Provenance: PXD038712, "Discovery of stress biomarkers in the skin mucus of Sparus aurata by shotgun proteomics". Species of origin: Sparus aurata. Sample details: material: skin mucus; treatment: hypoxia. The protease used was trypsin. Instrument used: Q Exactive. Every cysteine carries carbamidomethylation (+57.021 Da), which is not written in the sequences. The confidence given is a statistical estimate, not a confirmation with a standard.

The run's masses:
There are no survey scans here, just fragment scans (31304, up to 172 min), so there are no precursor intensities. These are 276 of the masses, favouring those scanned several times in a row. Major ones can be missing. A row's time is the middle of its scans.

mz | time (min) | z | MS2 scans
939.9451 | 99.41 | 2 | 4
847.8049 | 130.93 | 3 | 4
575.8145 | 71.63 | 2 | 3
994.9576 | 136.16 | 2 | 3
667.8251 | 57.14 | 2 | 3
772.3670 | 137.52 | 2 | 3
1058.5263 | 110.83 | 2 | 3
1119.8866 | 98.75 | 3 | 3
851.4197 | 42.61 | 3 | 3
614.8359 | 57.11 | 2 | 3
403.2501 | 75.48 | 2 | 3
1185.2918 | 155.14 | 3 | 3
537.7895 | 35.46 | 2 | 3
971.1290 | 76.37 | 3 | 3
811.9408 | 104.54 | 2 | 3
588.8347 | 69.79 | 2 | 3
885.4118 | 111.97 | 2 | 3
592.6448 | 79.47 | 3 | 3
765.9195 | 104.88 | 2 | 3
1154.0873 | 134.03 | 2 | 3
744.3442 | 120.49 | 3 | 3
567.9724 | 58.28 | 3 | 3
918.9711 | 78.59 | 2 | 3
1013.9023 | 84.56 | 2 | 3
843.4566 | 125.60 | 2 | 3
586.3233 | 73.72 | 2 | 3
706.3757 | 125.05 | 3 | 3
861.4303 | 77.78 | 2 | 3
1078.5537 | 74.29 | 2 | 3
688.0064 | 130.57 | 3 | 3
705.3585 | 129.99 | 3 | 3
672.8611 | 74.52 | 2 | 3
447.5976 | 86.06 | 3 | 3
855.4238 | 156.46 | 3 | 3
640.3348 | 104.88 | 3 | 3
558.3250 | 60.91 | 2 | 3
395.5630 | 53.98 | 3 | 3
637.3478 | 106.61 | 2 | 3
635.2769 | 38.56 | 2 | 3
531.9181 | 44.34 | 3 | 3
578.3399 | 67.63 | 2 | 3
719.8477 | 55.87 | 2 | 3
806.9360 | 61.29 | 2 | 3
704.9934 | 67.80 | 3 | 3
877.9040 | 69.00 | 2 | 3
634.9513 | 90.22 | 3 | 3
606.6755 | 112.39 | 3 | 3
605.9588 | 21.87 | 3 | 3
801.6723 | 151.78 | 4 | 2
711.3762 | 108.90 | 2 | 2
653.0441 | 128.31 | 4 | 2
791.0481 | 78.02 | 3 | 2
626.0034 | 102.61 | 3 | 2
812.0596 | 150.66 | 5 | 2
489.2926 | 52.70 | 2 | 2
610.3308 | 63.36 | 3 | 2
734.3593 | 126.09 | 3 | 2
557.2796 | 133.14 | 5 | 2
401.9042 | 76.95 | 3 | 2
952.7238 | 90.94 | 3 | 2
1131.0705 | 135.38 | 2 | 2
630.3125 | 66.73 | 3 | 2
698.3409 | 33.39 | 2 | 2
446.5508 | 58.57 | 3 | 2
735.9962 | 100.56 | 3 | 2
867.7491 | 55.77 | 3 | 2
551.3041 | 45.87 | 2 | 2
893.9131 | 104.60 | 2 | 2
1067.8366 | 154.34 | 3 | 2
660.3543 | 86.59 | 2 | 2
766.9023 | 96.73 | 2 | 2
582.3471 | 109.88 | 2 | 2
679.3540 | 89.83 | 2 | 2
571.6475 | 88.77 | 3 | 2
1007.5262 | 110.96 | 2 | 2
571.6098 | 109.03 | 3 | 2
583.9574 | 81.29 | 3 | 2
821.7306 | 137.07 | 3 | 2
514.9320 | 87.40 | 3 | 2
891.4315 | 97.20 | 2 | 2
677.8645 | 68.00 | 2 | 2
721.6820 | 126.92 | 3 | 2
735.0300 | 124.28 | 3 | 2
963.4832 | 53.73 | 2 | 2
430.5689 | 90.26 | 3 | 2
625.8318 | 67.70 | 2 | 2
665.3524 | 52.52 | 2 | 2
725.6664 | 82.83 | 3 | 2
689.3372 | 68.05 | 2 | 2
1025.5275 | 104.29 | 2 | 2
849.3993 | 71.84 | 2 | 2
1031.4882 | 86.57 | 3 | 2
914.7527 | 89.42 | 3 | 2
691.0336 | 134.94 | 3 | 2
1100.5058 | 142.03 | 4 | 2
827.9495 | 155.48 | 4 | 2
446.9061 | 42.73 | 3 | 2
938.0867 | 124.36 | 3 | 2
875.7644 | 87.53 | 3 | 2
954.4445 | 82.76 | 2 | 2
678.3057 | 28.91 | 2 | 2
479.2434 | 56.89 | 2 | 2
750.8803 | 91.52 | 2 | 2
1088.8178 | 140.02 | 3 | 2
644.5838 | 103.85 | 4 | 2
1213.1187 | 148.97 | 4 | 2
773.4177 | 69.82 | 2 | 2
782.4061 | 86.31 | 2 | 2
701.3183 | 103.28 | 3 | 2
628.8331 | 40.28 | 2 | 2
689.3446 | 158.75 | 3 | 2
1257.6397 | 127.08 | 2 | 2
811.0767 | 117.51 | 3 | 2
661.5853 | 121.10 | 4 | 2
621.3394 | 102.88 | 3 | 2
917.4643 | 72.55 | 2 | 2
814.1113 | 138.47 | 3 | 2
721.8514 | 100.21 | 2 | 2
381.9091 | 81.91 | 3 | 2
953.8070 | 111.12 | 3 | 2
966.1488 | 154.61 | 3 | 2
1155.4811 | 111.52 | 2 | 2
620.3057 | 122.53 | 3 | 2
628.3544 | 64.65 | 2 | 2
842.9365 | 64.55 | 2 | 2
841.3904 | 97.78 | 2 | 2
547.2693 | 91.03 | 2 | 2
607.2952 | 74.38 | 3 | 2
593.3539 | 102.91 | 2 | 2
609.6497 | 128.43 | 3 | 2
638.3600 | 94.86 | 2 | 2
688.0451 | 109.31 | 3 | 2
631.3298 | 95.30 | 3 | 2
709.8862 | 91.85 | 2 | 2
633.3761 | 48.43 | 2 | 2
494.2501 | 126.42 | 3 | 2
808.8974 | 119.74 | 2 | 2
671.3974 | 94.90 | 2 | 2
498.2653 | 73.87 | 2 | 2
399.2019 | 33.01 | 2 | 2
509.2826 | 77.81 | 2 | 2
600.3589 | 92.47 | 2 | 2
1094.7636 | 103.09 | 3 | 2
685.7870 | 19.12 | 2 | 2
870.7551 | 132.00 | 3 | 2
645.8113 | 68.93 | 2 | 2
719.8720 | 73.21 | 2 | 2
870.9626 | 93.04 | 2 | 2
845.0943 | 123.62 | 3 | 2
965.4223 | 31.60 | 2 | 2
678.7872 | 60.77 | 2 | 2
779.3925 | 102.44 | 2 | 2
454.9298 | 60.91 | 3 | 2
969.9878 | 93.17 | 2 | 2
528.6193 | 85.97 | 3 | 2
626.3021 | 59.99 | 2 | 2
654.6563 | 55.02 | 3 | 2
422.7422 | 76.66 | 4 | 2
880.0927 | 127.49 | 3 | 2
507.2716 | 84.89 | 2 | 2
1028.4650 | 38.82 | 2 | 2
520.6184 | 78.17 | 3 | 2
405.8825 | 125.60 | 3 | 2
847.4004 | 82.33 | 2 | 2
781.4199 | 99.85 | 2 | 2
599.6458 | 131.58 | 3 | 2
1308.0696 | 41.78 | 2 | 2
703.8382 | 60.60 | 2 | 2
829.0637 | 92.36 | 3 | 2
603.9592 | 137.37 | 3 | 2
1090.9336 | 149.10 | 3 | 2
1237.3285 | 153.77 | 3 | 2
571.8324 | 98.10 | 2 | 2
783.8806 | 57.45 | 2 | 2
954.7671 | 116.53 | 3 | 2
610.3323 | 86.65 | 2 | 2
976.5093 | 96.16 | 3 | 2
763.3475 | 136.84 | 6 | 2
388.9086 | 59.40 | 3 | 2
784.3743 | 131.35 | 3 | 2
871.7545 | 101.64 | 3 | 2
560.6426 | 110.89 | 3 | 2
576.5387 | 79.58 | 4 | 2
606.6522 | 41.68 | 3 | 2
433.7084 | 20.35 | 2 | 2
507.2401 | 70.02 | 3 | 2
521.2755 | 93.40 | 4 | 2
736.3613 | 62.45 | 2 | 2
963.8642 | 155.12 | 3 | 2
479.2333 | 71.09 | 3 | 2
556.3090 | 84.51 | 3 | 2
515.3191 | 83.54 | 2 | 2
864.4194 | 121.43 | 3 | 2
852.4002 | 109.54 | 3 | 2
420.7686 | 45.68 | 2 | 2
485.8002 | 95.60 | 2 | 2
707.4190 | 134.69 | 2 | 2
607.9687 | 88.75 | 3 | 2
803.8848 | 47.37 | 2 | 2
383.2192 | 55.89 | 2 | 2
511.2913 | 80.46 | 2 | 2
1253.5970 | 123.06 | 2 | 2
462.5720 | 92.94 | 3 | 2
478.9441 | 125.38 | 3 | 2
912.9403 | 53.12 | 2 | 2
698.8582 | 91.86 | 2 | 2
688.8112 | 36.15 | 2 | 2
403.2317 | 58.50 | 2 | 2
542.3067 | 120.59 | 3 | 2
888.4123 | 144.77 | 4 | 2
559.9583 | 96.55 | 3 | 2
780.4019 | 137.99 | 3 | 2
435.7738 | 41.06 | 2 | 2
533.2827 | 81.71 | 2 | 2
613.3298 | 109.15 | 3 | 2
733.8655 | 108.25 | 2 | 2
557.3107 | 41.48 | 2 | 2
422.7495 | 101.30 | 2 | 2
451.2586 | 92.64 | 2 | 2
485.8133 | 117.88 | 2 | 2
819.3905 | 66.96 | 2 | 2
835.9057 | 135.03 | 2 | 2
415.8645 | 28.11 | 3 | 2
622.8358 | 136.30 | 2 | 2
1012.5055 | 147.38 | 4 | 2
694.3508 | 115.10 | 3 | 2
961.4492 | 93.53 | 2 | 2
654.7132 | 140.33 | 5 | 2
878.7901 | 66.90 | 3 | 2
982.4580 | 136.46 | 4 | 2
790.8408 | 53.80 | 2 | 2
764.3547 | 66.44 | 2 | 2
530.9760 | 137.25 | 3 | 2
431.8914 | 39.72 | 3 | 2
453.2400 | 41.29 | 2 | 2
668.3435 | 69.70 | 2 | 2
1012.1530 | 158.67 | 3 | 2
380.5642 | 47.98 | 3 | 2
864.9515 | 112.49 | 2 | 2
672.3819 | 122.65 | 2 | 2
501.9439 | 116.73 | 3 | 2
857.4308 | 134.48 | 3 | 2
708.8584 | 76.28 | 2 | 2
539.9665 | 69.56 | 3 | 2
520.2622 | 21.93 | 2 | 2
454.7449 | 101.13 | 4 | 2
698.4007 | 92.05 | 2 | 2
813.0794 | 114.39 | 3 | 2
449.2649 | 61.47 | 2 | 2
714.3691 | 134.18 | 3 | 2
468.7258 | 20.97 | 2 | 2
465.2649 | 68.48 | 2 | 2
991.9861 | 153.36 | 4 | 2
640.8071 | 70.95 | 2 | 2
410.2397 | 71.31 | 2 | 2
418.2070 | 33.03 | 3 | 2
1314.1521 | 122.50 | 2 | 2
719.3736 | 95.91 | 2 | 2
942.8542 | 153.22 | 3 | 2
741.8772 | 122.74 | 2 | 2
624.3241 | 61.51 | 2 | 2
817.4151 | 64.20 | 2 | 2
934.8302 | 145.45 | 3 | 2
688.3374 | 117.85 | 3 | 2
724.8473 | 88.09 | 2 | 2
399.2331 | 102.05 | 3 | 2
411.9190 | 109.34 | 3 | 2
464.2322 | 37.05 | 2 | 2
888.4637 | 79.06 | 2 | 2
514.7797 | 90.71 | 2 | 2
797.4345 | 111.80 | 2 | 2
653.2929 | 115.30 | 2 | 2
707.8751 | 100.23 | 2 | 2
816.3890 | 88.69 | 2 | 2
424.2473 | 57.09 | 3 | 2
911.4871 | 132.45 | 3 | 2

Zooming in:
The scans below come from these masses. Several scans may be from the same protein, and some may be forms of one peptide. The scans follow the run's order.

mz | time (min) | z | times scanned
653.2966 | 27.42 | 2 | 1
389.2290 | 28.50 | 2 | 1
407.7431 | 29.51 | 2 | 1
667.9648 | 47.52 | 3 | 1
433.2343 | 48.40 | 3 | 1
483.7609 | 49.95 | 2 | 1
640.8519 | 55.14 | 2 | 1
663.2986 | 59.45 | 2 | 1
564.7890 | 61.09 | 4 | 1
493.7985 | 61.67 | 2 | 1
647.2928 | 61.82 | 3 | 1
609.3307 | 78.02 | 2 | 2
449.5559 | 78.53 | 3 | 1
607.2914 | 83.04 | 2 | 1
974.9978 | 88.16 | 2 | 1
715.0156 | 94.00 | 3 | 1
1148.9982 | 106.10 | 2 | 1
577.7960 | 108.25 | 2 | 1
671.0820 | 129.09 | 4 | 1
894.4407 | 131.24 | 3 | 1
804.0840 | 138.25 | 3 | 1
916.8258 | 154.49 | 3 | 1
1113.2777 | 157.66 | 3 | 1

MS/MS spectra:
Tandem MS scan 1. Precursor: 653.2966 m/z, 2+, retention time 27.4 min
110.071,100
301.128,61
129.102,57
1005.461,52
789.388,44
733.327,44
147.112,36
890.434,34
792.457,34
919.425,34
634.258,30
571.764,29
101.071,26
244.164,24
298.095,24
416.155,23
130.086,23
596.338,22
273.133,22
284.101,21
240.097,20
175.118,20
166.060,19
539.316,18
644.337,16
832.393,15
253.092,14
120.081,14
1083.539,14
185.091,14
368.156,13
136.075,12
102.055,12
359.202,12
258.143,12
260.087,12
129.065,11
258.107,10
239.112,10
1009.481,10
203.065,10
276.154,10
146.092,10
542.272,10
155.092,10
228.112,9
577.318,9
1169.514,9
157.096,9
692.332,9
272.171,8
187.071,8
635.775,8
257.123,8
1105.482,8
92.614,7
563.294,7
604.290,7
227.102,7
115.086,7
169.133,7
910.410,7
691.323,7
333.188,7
Ion assignments: 175.118 is y1; 333.188 is y3; 563.294 is y5; 692.332 is y6; 789.388 is y7; 890.434 is y8; 1005.461 is y9; 571.764 is y10(2+); 301.128 is b2; 416.155 is b3; 273.133 is a2; 258.143 is int(VAS); 102.055 is imm E; 110.071 is imm H; 136.075 is imm Y
Peptide call: YHDTPEMVASR, probability 99%
Probable co-eluting peptide: SDGESVVCDSPR (2+, m/z 654.28): 203.065 is b2; 260.087 is b3; 272.171 is y2; 359.202 is y3; 634.258 is y5; 733.327 is y6; 832.393 is y7; 919.425 is y8; 1105.482 is y10

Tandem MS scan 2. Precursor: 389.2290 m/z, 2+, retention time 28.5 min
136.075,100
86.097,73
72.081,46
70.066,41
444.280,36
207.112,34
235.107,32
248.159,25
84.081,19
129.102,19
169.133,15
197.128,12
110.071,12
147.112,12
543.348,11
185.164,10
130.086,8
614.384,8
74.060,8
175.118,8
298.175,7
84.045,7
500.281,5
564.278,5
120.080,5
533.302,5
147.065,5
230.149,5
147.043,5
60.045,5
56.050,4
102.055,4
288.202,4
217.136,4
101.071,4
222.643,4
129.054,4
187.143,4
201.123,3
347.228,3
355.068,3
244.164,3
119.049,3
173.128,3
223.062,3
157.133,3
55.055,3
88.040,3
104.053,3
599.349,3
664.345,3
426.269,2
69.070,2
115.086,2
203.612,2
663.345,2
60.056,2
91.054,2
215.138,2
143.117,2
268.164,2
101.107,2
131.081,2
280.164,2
Ion assignments: 147.112 is y1; 248.159 is y2; 347.228 is y3; 444.280 is y4; 222.643 is y4(2+); 543.348 is y5; 614.384 is y6; 235.107 is b2; 129.102 is y1-18; 130.086 is y1-17; 230.149 is y2-18; 426.269 is y4-18; 207.112 is a2; 169.133 is int(VP-28); 173.128 is int(VT-28); 197.128 is int(VP); 201.123 is int(VT); 268.164 is int(AVP); 280.164 is int(PVT-18); 298.175 is int(PVT); 70.066 is imm P; 72.081 is imm V; 74.060 is imm T; 84.081 is imm K-17; 101.107 is imm K; 136.075 is imm Y
Peptide call: YAVPVTK, probability 99%

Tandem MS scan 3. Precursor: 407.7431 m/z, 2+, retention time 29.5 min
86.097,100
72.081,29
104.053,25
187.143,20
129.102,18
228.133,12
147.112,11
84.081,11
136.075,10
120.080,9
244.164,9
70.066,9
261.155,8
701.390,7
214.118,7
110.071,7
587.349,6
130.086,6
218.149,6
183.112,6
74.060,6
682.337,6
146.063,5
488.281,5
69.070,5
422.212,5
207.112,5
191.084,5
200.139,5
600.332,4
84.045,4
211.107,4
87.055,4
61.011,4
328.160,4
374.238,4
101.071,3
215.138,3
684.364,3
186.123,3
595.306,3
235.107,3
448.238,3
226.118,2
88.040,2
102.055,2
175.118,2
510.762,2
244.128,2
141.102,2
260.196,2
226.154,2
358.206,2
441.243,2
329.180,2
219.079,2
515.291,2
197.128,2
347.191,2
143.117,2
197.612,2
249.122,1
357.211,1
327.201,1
Ion assignments: 147.112 is y1; 261.155 is y2; 374.238 is y3; 488.281 is y4; 226.154 is b2; 327.201 is b3; 441.243 is b4; 129.102 is y1-18; 130.086 is y1-17; 244.128 is y2-17; 357.211 is y3-17; 329.180 is int(TNI); 70.066 is imm P; 74.060 is imm T; 84.081 is imm K-17; 86.097 is imm L/I; 87.055 is imm N
Peptide call: KPTNINK, probability 50% or VNLNNIK, probability 25% or INVVNQK, probability 5% or something unlisted, probability 20%

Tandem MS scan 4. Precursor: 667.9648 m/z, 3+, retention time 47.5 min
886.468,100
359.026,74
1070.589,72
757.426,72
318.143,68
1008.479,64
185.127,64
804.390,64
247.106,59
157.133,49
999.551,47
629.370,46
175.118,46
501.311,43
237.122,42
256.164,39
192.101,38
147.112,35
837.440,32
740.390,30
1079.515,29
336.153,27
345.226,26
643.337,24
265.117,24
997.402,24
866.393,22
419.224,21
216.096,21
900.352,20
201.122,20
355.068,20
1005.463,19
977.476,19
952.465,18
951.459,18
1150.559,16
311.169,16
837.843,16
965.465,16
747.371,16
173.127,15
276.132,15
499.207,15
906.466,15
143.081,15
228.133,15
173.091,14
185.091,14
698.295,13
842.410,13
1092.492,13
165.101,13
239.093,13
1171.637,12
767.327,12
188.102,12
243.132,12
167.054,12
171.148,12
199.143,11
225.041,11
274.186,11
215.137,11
Ion assignments: 147.112 is y1; 698.295 is y6; 900.352 is y8; 997.402 is y9; 499.207 is y9(2+); 276.132 is b2; 842.410 is b7; 1005.463 is b8; 173.091 is y3-18(2+); 977.476 is a8
Peptide call: FQERPPSYPSDGYDSEK, probability 90%
Probable co-eluting peptide: ALAAGFGTNANATR (2+, m/z 667.84): 175.118 is y1; 185.127 is b2; 256.164 is b3; 747.371 is y7; 804.390 is y8; 951.459 is y9; 1008.479 is y10; 1079.515 is y11; 1150.559 is y12

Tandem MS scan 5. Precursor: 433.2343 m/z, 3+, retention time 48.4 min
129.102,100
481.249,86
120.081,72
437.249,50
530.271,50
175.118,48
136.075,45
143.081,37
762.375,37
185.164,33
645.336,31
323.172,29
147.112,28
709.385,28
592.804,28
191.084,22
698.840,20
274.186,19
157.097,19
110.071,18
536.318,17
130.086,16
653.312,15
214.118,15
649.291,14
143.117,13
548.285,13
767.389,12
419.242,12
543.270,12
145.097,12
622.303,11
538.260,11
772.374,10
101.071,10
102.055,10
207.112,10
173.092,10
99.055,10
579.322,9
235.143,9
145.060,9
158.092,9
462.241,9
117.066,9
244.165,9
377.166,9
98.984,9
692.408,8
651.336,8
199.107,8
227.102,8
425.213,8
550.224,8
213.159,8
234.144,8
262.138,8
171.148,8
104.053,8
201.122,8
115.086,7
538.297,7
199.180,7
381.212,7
Ion assignments: 175.118 is y1; 274.186 is y2; 437.249 is y3; 536.318 is y4; 543.270 is y8(2+); 592.804 is y9(2+); 213.159 is b2; 762.375 is b6; 158.092 is y1-17; 185.164 is a2; 550.224 is int(RDYD); 136.075 is imm Y
Peptide call: IVRDYDVYVR, probability 99%

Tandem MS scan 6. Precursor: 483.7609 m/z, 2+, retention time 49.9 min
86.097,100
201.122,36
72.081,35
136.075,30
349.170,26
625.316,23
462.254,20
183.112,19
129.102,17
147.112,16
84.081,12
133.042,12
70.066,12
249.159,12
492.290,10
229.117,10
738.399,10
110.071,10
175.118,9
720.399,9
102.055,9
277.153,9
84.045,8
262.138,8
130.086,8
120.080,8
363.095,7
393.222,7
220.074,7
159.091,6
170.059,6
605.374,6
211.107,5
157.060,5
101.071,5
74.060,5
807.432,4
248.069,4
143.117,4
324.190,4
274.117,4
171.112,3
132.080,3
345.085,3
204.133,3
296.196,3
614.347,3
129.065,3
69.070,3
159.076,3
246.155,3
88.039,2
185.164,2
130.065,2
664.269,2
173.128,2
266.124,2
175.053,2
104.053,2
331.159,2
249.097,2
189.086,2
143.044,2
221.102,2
Ion assignments: 147.112 is y1; 262.138 is y2; 349.170 is y3; 462.254 is y4; 625.316 is y5; 738.399 is y6; 229.117 is b2; 129.102 is y1-18; 130.086 is y1-17; 331.159 is y3-18; 211.107 is b2-18; 324.190 is b3-18; 102.055 is a1; 201.122 is a2; 249.159 is int(IY-28); 277.153 is int(IY); 72.081 is imm V; 84.045 is imm E-18; 84.081 is imm K-17; 86.097 is imm L/I; 88.039 is imm D; 136.075 is imm Y
Peptide call: EVIYLSDK, probability 99%

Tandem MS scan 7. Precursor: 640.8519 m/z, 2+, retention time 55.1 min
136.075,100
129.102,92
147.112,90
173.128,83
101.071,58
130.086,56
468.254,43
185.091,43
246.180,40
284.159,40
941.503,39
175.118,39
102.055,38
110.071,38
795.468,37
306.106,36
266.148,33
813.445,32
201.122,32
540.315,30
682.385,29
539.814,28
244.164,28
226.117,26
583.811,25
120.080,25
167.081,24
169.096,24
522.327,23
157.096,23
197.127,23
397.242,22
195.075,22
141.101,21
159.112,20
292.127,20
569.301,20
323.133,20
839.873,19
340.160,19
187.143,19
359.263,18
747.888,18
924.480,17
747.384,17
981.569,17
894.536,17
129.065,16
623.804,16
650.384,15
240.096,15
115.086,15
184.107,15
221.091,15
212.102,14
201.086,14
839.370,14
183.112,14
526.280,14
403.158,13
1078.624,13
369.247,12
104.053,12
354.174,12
Ion assignments: 147.112 is y1; 246.180 is y2; 359.263 is y3; 522.327 is y4; 650.384 is y5; 813.445 is y6; 212.102 is b2; 340.160 is b3; 468.254 is b4; 129.102 is y1-18; 130.086 is y1-17; 195.075 is b2-17; 323.133 is b3-17; 184.107 is a2; 101.071 is imm Q; 136.075 is imm Y
Peptide call: NPQKYQYLVK, probability 99%

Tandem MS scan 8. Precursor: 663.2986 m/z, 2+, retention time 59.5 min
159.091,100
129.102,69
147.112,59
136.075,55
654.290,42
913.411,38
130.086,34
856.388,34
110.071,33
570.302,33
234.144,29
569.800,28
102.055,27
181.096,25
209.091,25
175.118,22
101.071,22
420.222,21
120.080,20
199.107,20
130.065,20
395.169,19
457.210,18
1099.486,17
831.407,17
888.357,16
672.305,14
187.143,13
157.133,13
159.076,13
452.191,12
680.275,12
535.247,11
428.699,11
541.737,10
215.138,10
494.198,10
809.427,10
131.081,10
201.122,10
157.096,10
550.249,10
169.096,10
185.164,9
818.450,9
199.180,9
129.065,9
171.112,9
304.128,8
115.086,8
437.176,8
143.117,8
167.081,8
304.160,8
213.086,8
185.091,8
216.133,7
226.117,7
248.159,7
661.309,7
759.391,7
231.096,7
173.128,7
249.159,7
Ion assignments: 147.112 is y1; 234.144 is y2; 420.222 is y3; 535.247 is y4; 672.305 is y5; 856.388 is y7; 428.699 is y7(2+); 913.411 is y8; 457.210 is y8(2+); 1099.486 is y9; 550.249 is y9(2+); 654.290 is b6; 129.102 is y1-18; 130.086 is y1-17; 216.133 is y2-18; 541.737 is y9-17(2+); 209.091 is b2-18; 395.169 is b3-18; 452.191 is b4-18; 888.357 is b8-18; 102.055 is a1; 199.107 is a2; 157.096 is int(PS-28); 167.081 is int(PS-18); 185.091 is int(PS); 437.176 is int(PSHD); 110.071 is imm H; 159.091 is imm W
Peptide call: EPWGPSHDWSK, probability 99%

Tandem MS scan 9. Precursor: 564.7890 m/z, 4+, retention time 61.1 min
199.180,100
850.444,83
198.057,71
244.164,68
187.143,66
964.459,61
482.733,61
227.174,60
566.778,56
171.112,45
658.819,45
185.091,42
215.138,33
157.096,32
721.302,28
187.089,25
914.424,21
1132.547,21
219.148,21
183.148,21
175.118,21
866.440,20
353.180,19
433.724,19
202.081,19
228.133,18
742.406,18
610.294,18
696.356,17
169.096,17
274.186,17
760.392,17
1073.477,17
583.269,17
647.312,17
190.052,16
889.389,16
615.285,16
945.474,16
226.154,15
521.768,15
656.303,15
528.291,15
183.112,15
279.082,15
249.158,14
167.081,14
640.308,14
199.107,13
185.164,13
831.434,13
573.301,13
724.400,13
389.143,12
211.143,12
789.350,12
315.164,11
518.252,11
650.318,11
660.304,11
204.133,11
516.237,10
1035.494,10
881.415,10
Ion assignments: 244.164 is y2; 528.291 is y4; 964.459 is y8; 482.733 is y8(2+); 1035.494 is y9; 518.252 is y9(2+); 1132.547 is y10; 566.778 is y10(2+); 610.294 is y11(2+); 658.819 is y12(2+); 227.174 is b2; 742.406 is b7; 226.154 is y2-18; 724.400 is b7-18; 199.180 is a2; 315.164 is int(INS); 353.180 is int(PSPA); 721.302 is int(PSHDFH)
Peptide call: IIINSSNPTPSPAPSHDFHPK, probability 90%

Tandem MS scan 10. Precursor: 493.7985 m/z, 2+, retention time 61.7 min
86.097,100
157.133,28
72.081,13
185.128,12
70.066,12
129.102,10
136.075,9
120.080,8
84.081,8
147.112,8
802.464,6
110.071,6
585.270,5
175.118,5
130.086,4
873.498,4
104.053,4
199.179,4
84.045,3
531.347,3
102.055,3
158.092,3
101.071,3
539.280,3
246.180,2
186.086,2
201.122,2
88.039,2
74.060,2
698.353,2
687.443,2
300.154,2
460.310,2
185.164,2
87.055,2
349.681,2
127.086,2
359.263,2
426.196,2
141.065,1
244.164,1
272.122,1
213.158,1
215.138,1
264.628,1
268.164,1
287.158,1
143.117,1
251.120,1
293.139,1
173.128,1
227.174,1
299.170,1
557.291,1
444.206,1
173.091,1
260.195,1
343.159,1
Ion assignments: 147.112 is y1; 246.180 is y2; 359.263 is y3; 460.310 is y4; 531.347 is y5; 687.443 is y7; 802.464 is y8; 873.498 is y9; 185.128 is b2; 300.154 is b3; 129.102 is y1-18; 130.086 is y1-17; 157.133 is a2; 173.091 is int(AT); 185.164 is int(LV-28); 213.158 is int(LV); 215.138 is int(TL); 272.122 is int(DGV); 343.159 is int(ADGV); 72.081 is imm V; 74.060 is imm T; 84.081 is imm K-17; 86.097 is imm L/I; 88.039 is imm D
Peptide call: LADGVATLVK, probability 99%

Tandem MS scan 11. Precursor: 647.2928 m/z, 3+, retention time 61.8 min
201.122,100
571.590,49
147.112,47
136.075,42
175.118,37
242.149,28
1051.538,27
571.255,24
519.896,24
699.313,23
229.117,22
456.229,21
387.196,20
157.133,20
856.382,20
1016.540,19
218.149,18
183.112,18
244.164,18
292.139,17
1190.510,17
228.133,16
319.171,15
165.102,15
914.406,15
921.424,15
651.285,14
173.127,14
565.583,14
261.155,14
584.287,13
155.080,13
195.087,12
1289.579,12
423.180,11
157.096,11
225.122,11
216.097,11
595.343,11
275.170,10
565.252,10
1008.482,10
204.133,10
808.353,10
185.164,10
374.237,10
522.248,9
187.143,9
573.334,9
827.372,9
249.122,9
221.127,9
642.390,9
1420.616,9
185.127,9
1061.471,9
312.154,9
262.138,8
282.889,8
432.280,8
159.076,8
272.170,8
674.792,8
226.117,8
Ion assignments: 175.118 is y1; 319.171 is y3; 456.229 is y4; 584.287 is y5; 699.313 is y6; 827.372 is y7; 914.406 is y8; 1061.471 is y9; 1190.510 is y10; 1289.579 is y11; 1420.616 is y12; 856.382 is y15(2+); 571.255 is y15(3+); 229.117 is b2; 651.285 is b6; 201.122 is a2; 292.139 is int(PGH); 423.180 is int(PGHM); 522.248 is int(PGHMV)
Peptide call: DLPGHMVEFSQDQHGSR, probability 99%

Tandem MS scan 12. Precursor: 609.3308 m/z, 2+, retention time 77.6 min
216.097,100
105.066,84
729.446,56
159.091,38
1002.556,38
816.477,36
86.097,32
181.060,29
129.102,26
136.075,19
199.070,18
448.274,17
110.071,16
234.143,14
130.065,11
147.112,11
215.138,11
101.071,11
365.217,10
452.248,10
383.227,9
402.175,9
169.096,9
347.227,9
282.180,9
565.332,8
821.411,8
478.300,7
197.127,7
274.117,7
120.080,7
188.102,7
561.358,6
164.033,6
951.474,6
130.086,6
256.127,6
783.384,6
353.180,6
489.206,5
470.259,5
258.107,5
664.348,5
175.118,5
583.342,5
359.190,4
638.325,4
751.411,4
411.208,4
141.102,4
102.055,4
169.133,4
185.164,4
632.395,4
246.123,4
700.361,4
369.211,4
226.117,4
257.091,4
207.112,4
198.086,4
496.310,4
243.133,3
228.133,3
Ion assignments: 147.112 is y1; 234.143 is y2; 347.227 is y3; 448.274 is y4; 561.358 is y5; 632.395 is y6; 729.446 is y7; 816.477 is y8; 1002.556 is y9; 216.097 is b2; 402.175 is b3; 489.206 is b4; 129.102 is y1-18; 130.086 is y1-17; 198.086 is b2-18; 199.070 is b2-17; 188.102 is a2; 141.102 is int(PA-28); 169.096 is int(PA); 197.127 is int(LT-18); 215.138 is int(LT); 246.123 is int(WS-28); 256.127 is int(SPA); 274.117 is int(WS); 282.180 is int(PAL); 369.211 is int(SPAL); 383.227 is int(PALT); 496.310 is int(PALTI); 583.342 is int(PALTIS); 86.097 is imm L/I; 101.071 is imm Q; 159.091 is imm W
Peptide call: SQWSPALTISK, probability 99%

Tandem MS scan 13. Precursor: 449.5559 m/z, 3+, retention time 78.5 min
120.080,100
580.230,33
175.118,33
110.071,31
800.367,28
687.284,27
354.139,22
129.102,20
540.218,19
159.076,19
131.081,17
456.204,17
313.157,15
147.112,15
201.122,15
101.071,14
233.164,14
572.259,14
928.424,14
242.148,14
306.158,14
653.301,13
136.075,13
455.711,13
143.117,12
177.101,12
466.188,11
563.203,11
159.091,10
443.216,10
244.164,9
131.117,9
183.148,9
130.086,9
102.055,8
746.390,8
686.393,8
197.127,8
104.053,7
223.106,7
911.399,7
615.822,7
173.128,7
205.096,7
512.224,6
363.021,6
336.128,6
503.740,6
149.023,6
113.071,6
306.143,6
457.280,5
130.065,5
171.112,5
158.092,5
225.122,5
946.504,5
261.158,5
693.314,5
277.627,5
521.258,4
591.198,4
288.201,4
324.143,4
Ion assignments: 175.118 is y1; 306.158 is y2; 443.216 is y3; 572.259 is y4; 687.284 is y5; 800.367 is y6; 928.424 is y7; 159.076 is b2; 306.143 is b3; 158.092 is y1-17; 277.627 is y4-18(2+); 911.399 is y7-17; 455.711 is y7-18(2+); 456.204 is y7-17(2+); 131.081 is a2; 177.101 is int(GF-28); 205.096 is int(GF); 233.164 is int(FL-28); 242.148 is int(LQ); 261.158 is int(FL); 101.071 is imm Q; 102.055 is imm E; 104.053 is imm M; 110.071 is imm H; 120.080 is imm F
Peptide call: TGFLQIDEHMR, probability 99%

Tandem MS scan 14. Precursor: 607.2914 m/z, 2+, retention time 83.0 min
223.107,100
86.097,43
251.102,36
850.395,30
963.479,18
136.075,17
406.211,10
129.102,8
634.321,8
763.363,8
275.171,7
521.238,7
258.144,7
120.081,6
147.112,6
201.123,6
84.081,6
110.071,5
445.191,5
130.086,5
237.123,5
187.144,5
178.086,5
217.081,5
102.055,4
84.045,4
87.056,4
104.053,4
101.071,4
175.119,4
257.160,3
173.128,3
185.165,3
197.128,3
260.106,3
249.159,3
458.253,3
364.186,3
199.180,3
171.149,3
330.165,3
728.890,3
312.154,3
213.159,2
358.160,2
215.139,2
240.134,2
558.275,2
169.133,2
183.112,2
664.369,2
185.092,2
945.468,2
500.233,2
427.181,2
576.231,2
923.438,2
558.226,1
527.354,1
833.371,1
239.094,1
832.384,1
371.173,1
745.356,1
Ion assignments: 147.112 is y1; 275.171 is y2; 406.211 is y3; 521.238 is y4; 634.321 is y5; 763.363 is y6; 850.395 is y7; 963.479 is y8; 251.102 is b2; 364.186 is b3; 129.102 is y1-18; 130.086 is y1-17; 257.160 is y2-18; 258.144 is y2-17; 745.356 is y6-18; 832.384 is y7-18; 833.371 is y7-17; 945.468 is y8-18; 223.107 is a2; 173.128 is int(LS-28); 183.112 is int(LS-18); 201.123 is int(LS); 217.081 is int(SE); 260.106 is int(MQ); 312.154 is int(LSE-18); 330.165 is int(LSE); 358.160 is int(ELD); 445.191 is int(SELD); 84.045 is imm E-18; 84.081 is imm K-17; 86.097 is imm L/I; 101.071 is imm Q; 102.055 is imm E; 104.053 is imm M; 136.075 is imm Y
Peptide call: SYLSELDMQK, probability 99%

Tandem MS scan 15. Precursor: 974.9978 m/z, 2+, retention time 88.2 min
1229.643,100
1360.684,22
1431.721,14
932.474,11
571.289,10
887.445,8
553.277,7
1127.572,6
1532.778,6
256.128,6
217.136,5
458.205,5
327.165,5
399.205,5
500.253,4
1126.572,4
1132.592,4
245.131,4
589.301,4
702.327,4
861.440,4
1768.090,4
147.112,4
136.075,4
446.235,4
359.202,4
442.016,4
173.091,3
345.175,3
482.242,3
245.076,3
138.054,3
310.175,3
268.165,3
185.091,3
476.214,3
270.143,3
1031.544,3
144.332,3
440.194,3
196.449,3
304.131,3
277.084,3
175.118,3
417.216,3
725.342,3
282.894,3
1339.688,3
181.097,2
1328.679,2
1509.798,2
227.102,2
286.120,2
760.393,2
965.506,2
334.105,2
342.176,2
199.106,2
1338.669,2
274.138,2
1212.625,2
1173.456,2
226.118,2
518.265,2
Ion assignments: 175.118 is y1; 359.202 is y3; 446.235 is y4; 760.393 is y7; 861.440 is y8; 932.474 is y9; 1031.544 is y10; 1132.592 is y11; 1229.643 is y12; 1360.684 is y13; 1431.721 is y14; 1532.778 is y15; 245.131 is b2; 417.216 is b4; 518.265 is b5; 589.301 is b6; 342.176 is y3-17; 1212.625 is y12-17; 399.205 is b4-18; 500.253 is b5-18; 571.289 is b6-18; 702.327 is b7-18; 217.136 is a2; 173.091 is int(TA); 181.097 is int(PT-18); 185.091 is int(SP); 199.106 is int(PT); 256.128 is int(TAT-18); 274.138 is int(TAT); 286.120 is int(TAM-18); 304.131 is int(TAM); 345.175 is int(TATA)
Peptide call: MLTATAMPTVATSVQSPSR, probability 99%

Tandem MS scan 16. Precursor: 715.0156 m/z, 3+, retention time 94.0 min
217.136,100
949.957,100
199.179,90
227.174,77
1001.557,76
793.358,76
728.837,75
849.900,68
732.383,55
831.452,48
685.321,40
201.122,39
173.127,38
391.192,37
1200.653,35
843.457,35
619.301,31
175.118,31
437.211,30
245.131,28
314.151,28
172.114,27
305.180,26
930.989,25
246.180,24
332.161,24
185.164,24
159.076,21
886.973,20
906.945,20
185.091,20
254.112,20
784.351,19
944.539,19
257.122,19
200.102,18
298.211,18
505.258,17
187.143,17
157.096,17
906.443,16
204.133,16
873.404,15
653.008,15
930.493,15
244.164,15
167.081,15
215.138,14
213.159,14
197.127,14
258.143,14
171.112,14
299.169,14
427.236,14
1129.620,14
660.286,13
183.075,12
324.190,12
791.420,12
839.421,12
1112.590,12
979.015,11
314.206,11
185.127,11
Ion assignments: 175.118 is y1; 391.192 is y3; 660.286 is y6; 873.404 is y8; 437.211 is y8(2+); 685.321 is y13(2+); 728.837 is y14(2+); 793.358 is y15(2+); 849.900 is y16(2+); 906.443 is y17(2+); 949.957 is y18(2+); 245.131 is b2; 332.161 is b3; 784.351 is y15-18(2+); 314.151 is b3-18; 427.236 is b4-18; 217.136 is a2; 314.206 is int(ISL); 906.945 is y17(2+)+i
Peptide call: MISLLESPNIGDGRPGDSER, probability 90%
Probable co-eluting peptide: LLAQGLVLNAETGK (2+, m/z 713.92): 204.133 is y2; 227.174 is b2; 298.211 is b3; 305.180 is y3; 505.258 is y5; 619.301 is y6; 732.383 is y7; 831.452 is y8; 944.539 is y9; 1001.557 is y10; 1129.620 is y11; 1200.653 is y12

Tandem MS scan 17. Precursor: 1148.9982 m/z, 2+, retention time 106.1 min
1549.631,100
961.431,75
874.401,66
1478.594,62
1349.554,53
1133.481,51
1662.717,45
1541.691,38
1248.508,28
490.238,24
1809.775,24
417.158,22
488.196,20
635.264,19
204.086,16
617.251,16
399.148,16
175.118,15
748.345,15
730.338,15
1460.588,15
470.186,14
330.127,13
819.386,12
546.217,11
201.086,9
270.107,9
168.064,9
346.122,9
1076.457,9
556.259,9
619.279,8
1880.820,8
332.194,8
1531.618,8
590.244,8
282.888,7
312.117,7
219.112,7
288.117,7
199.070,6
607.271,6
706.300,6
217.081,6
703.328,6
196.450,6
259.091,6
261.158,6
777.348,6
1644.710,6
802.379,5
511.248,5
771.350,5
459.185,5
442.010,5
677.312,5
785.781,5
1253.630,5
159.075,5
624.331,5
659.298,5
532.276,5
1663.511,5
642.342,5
Ion assignments: -
Peptide call: no reliable match

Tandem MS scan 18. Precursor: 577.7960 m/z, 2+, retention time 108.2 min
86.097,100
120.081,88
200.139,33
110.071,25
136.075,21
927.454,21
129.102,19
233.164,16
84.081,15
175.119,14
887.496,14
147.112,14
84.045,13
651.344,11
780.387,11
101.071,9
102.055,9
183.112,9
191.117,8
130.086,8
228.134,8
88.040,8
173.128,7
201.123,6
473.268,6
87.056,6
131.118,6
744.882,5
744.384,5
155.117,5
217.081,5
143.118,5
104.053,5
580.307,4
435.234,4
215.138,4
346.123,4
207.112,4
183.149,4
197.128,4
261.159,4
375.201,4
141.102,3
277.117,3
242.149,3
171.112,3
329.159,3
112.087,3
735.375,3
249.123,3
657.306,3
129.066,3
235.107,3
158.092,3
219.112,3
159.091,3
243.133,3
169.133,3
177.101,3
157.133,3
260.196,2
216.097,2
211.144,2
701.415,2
Ion assignments: 175.119 is y1; 580.307 is y4; 651.344 is y5; 780.387 is y6; 927.454 is y7; 228.134 is b2; 375.201 is b3; 158.092 is y1-17; 87.056 is a1; 200.139 is a2; 207.112 is int(AY-28); 215.138 is int(IE-28); 233.164 is int(LF-28); 235.107 is int(AY); 243.133 is int(IE); 249.123 is int(FE-28); 261.159 is int(LF); 277.117 is int(FE); 84.045 is imm E-18; 86.097 is imm L/I; 102.055 is imm E; 112.087 is imm R-17; 120.081 is imm F; 136.075 is imm Y
Peptide call: NLFEAYIER, probability 99%

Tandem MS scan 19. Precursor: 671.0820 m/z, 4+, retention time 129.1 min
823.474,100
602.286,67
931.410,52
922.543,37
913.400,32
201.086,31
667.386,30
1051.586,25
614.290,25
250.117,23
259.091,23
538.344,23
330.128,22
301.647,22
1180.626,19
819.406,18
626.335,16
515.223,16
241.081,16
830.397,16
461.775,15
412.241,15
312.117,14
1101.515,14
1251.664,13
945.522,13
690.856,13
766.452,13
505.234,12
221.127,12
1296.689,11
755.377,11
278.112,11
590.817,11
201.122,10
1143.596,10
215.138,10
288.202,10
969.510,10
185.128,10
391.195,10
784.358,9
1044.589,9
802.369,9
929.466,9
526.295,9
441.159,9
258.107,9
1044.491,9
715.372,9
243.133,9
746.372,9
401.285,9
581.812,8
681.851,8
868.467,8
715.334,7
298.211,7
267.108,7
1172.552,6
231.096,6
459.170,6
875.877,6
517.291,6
Ion assignments: 288.202 is y2; 401.285 is y3; 538.344 is y4; 667.386 is y5; 766.452 is y6; 823.474 is y7; 412.241 is y7(2+); 922.543 is y8; 461.775 is y8(2+); 1051.586 is y9; 526.295 is y9(2+); 1180.626 is y10; 590.817 is y10(2+); 1251.664 is y11; 626.335 is y11(2+); 690.856 is y12(2+); 755.377 is y13(2+); 819.406 is y15(2+); 515.223 is b4; 614.290 is b5; 715.334 is b6; 802.369 is b7; 931.410 is b8; 1044.491 is b9; 1101.515 is b10; 1172.552 is b11; 517.291 is y9-18(2+); 581.812 is y10-18(2+); 681.851 is y12-18(2+); 746.372 is y13-18(2+); 784.358 is b7-18; 913.400 is b8-18; 221.127 is a2; 201.086 is int(AE); 201.122 is int(VT); 215.138 is int(EI-28); 231.096 is int(EE-28); 241.081 is int(EE-18); 243.133 is int(EI); 258.107 is int(GAE); 259.091 is int(EE); 267.108 is int(EH); 312.117 is int(AEE-18); 330.128 is int(AEE); 459.170 is int(EEAE)
Peptide call: TFEHVTSEIGAEEAEEVGVEHLLR, probability 99%
Probable co-eluting peptide: NYLLQHVTIVDLPGTGDR (3+, m/z 671.02): 278.112 is b2; 391.195 is b3; 505.234 is y5; 602.286 is y6; 715.372 is y7; 830.397 is y8; 868.467 is b7; 929.466 is y9; 969.510 is b8; 1143.596 is y11; 1296.689 is b11

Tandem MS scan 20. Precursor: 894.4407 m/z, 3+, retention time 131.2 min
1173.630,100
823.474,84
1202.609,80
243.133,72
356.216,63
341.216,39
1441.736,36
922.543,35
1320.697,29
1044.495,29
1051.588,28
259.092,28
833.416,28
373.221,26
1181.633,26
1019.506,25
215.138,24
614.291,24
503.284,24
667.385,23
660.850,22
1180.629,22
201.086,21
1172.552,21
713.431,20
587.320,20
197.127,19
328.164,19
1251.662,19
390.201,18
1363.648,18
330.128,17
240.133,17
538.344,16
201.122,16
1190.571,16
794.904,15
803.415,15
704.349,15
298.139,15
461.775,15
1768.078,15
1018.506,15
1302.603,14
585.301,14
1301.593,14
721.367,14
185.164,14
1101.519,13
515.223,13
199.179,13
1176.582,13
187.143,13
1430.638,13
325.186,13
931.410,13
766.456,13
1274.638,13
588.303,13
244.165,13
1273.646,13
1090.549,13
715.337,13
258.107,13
Same neutral mass as scan 19, in a different charge state, but 2 min later. The peaks in common include that scan's y5, y6, y7, y8, y8(2+), y9, y10 and y11.
Ion assignments: 538.344 is y4; 667.385 is y5; 766.456 is y6; 823.474 is y7; 922.543 is y8; 461.775 is y8(2+); 1051.588 is y9; 1180.629 is y10; 1251.662 is y11; 515.223 is b4; 614.291 is b5; 715.337 is b6; 931.410 is b8; 1044.495 is b9; 1101.519 is b10; 1172.552 is b11; 1301.593 is b12; 1430.638 is b13; 258.107 is int(GAE); 330.128 is int(AEE); 1181.633 is y10+i; 1302.603 is b12+i
Peptide call: TFEHVTSEIGAEEAEEVGVEHLLR, probability 99%

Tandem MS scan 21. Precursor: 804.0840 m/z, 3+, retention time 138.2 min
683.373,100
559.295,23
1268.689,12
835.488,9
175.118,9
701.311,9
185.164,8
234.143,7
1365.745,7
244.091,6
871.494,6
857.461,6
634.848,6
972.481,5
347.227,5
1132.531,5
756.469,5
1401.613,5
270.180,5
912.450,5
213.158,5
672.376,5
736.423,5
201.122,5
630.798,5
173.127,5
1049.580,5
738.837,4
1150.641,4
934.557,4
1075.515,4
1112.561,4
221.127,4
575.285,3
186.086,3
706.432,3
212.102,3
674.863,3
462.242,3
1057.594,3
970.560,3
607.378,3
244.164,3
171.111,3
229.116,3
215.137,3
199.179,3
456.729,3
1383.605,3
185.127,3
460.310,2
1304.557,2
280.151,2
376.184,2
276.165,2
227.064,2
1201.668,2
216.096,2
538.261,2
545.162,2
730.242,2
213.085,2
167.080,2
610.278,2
Ion assignments: 234.143 is y2; 347.227 is y3; 460.310 is y4; 607.378 is y5; 736.423 is y6; 835.488 is y7; 934.557 is y8; 1049.580 is y9; 912.450 is b8; 456.729 is b8(2+); 1075.515 is b9; 538.261 is b9(2+); 1132.531 is b10; 630.798 is b11(2+); 738.837 is b13(2+)
Peptide call: KPLHYASDYGQTDVVEFLISK, probability 99%

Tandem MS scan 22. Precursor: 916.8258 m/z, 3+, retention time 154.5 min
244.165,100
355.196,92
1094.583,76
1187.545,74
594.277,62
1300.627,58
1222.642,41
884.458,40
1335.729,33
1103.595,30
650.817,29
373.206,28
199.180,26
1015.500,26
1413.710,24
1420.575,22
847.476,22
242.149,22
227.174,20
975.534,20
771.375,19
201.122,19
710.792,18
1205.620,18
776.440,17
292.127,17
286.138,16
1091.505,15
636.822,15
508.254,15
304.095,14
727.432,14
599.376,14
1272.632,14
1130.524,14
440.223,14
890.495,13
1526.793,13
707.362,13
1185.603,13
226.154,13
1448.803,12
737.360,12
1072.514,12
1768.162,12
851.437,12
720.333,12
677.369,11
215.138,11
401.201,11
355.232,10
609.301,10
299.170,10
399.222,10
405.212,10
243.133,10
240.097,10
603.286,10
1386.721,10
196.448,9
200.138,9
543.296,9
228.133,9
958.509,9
Ion assignments: 244.165 is y2; 373.206 is y3; 599.376 is y5; 727.432 is y6; 890.495 is y7; 1094.583 is y9; 1222.642 is y10; 1335.729 is y11; 1448.803 is y12; 440.223 is b4; 603.286 is b5; 771.375 is b7; 884.458 is b8; 1015.500 is b9; 508.254 is b9(2+); 1130.524 is b10; 1187.545 is b11; 594.277 is b11(2+); 1300.627 is b12; 650.817 is b12(2+); 1413.710 is b13; 707.362 is b13(2+); 1526.793 is b14; 226.154 is y2-18; 355.196 is y3-18; 1205.620 is y10-17; 1272.632 is a12; 199.180 is int(LL-28); 215.138 is int(LE-28); 227.174 is int(LL); 242.149 is int(LQ); 243.133 is int(LE); 286.138 is int(DGL); 292.127 is int(YQ); 299.170 is int(LQG); 304.095 is int(MDG); 355.232 is int(LLQ); 399.222 is int(DGLL); 405.212 is int(YQL)
Peptide call: DPARYPALMDGLLLQGFYQLLEPK, probability 90%

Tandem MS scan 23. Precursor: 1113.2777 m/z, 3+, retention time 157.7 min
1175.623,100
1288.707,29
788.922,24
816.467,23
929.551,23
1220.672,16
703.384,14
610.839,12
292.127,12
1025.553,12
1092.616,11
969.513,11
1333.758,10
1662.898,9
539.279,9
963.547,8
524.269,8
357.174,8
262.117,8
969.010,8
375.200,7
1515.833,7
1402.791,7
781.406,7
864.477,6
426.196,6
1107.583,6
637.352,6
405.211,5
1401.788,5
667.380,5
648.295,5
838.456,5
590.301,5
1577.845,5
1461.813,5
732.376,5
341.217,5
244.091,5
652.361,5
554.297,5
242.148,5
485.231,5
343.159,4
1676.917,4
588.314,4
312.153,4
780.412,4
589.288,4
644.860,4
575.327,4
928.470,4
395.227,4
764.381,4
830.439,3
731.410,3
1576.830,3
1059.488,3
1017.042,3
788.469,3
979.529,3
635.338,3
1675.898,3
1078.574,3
Ion assignments: 395.227 is y3; 524.269 is y4; 637.352 is y5; 864.477 is y7; 963.547 is y8; 1078.574 is y9; 1175.623 is y10; 588.314 is y10(2+); 1288.707 is y11; 644.860 is y11(2+); 1401.788 is y12; 1515.833 is y13; 1662.898 is y14; 575.327 is b5; 703.384 is b6; 816.467 is b7; 929.551 is b8; 1092.616 is b9; 1220.672 is b10; 610.839 is b10(2+); 1333.758 is b11; 667.380 is b11(2+); 1461.813 is b12; 731.410 is b12(2+); 1576.830 is b13; 788.922 is b13(2+); 1675.898 is b14; 838.456 is b14(2+); 969.010 is b16(2+); 1025.553 is b17(2+); 780.412 is b13-17(2+); 1017.042 is b17-17(2+); 788.469 is a7; 242.148 is int(QI); 244.091 is int(QD); 262.117 is int(FN); 292.127 is int(YQ); 312.153 is int(PDV); 341.217 is int(NLL); 343.159 is int(QDV); 357.174 is int(LQD); 375.200 is int(FNL); 405.211 is int(IYQ); 426.196 is int(PDVN); 485.231 is int(QLQD); 539.279 is int(PDVNL); 590.301 is int(PINHQ); 652.361 is int(PDVNLL); 969.513 is b16(2+)+i; 1402.791 is y12+i; 1577.845 is b13+i
Peptide call: LPINHQIIYQLQDVFNLLPDVNLLEFTK, probability 99%

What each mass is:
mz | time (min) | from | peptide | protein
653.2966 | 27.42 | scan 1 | YHDTPEMVASR | DCTD
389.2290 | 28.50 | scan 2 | YAVPVTK | MYO1C
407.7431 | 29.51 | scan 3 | KPTNINK (uncertain) | CMBL, if the peptide is right
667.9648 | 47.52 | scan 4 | FQERPPSYPSDGYDSEK | RBM12B
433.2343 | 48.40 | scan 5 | IVRDYDVYVR | PCYT1A
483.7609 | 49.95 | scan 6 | EVIYLSDK | DCTD
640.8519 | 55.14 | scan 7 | NPQKYQYLVK | a variant or close relative of MYO1C
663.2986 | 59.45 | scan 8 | EPWGPSHDWSK | CMBL
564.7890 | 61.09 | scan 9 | IIINSSNPTPSPAPSHDFHPK | usp24
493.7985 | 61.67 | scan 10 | LADGVATLVK | MYO1C
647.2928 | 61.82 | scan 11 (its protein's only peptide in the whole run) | DLPGHMVEFSQDQHGSR | pum2 (rests on one peptide)
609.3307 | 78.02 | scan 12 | SQWSPALTISK | UBE2D3
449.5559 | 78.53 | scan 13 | TGFLQIDEHMR | PPM1A
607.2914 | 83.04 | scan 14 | SYLSELDMQK | APEX1
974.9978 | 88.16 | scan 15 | MLTATAMPTVATSVQSPSR | usp24
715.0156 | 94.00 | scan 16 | MISLLESPNIGDGRPGDSER | RBM12B
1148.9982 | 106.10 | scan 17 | unassigned | -
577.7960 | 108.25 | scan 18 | NLFEAYIER | EXOC2
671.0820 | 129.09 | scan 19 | TFEHVTSEIGAEEAEEVGVEHLLR | PSMD7
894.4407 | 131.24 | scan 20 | TFEHVTSEIGAEEAEEVGVEHLLR | PSMD7
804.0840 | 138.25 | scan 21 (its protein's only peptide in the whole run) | KPLHYASDYGQTDVVEFLISK | MTPN (rests on one peptide)
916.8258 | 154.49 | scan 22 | DPARYPALMDGLLLQGFYQLLEPK | atp6v1e1b
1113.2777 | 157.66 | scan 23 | LPINHQIIYQLQDVFNLLPDVNLLEFTK | PSMD7

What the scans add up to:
- Scans 1 and 6: 2 peptides of Deoxycytidylate deaminase (DCTD, A0A671VX20). These scans cover residues 135-153 of its 191 residues.
- Scans 2, 7 and 10: 3 peptides of Myosin Ic, paralog b (MYO1C, A0A671Y6T2) or of its close relatives.
- Scans 4 and 16: 2 peptides of RNA binding motif protein 12Bb (RBM12B, A0A671WN43). These scans cover residues 349-385 of its 641 residues.
- Scans 9 and 15: 2 peptides of Ubiquitin carboxyl-terminal hydrolase 24 (usp24, A0A671UTA1). These scans cover residues 901-919 and 1609-1629 of its 2616 residues.
- Scans 19, 20 and 23: 2 peptides of 26S proteasome non-ATPase regulatory subunit 7 (PSMD7, A0A671Y590). These scans cover residues 154-177 and 220-247 of its 330 residues.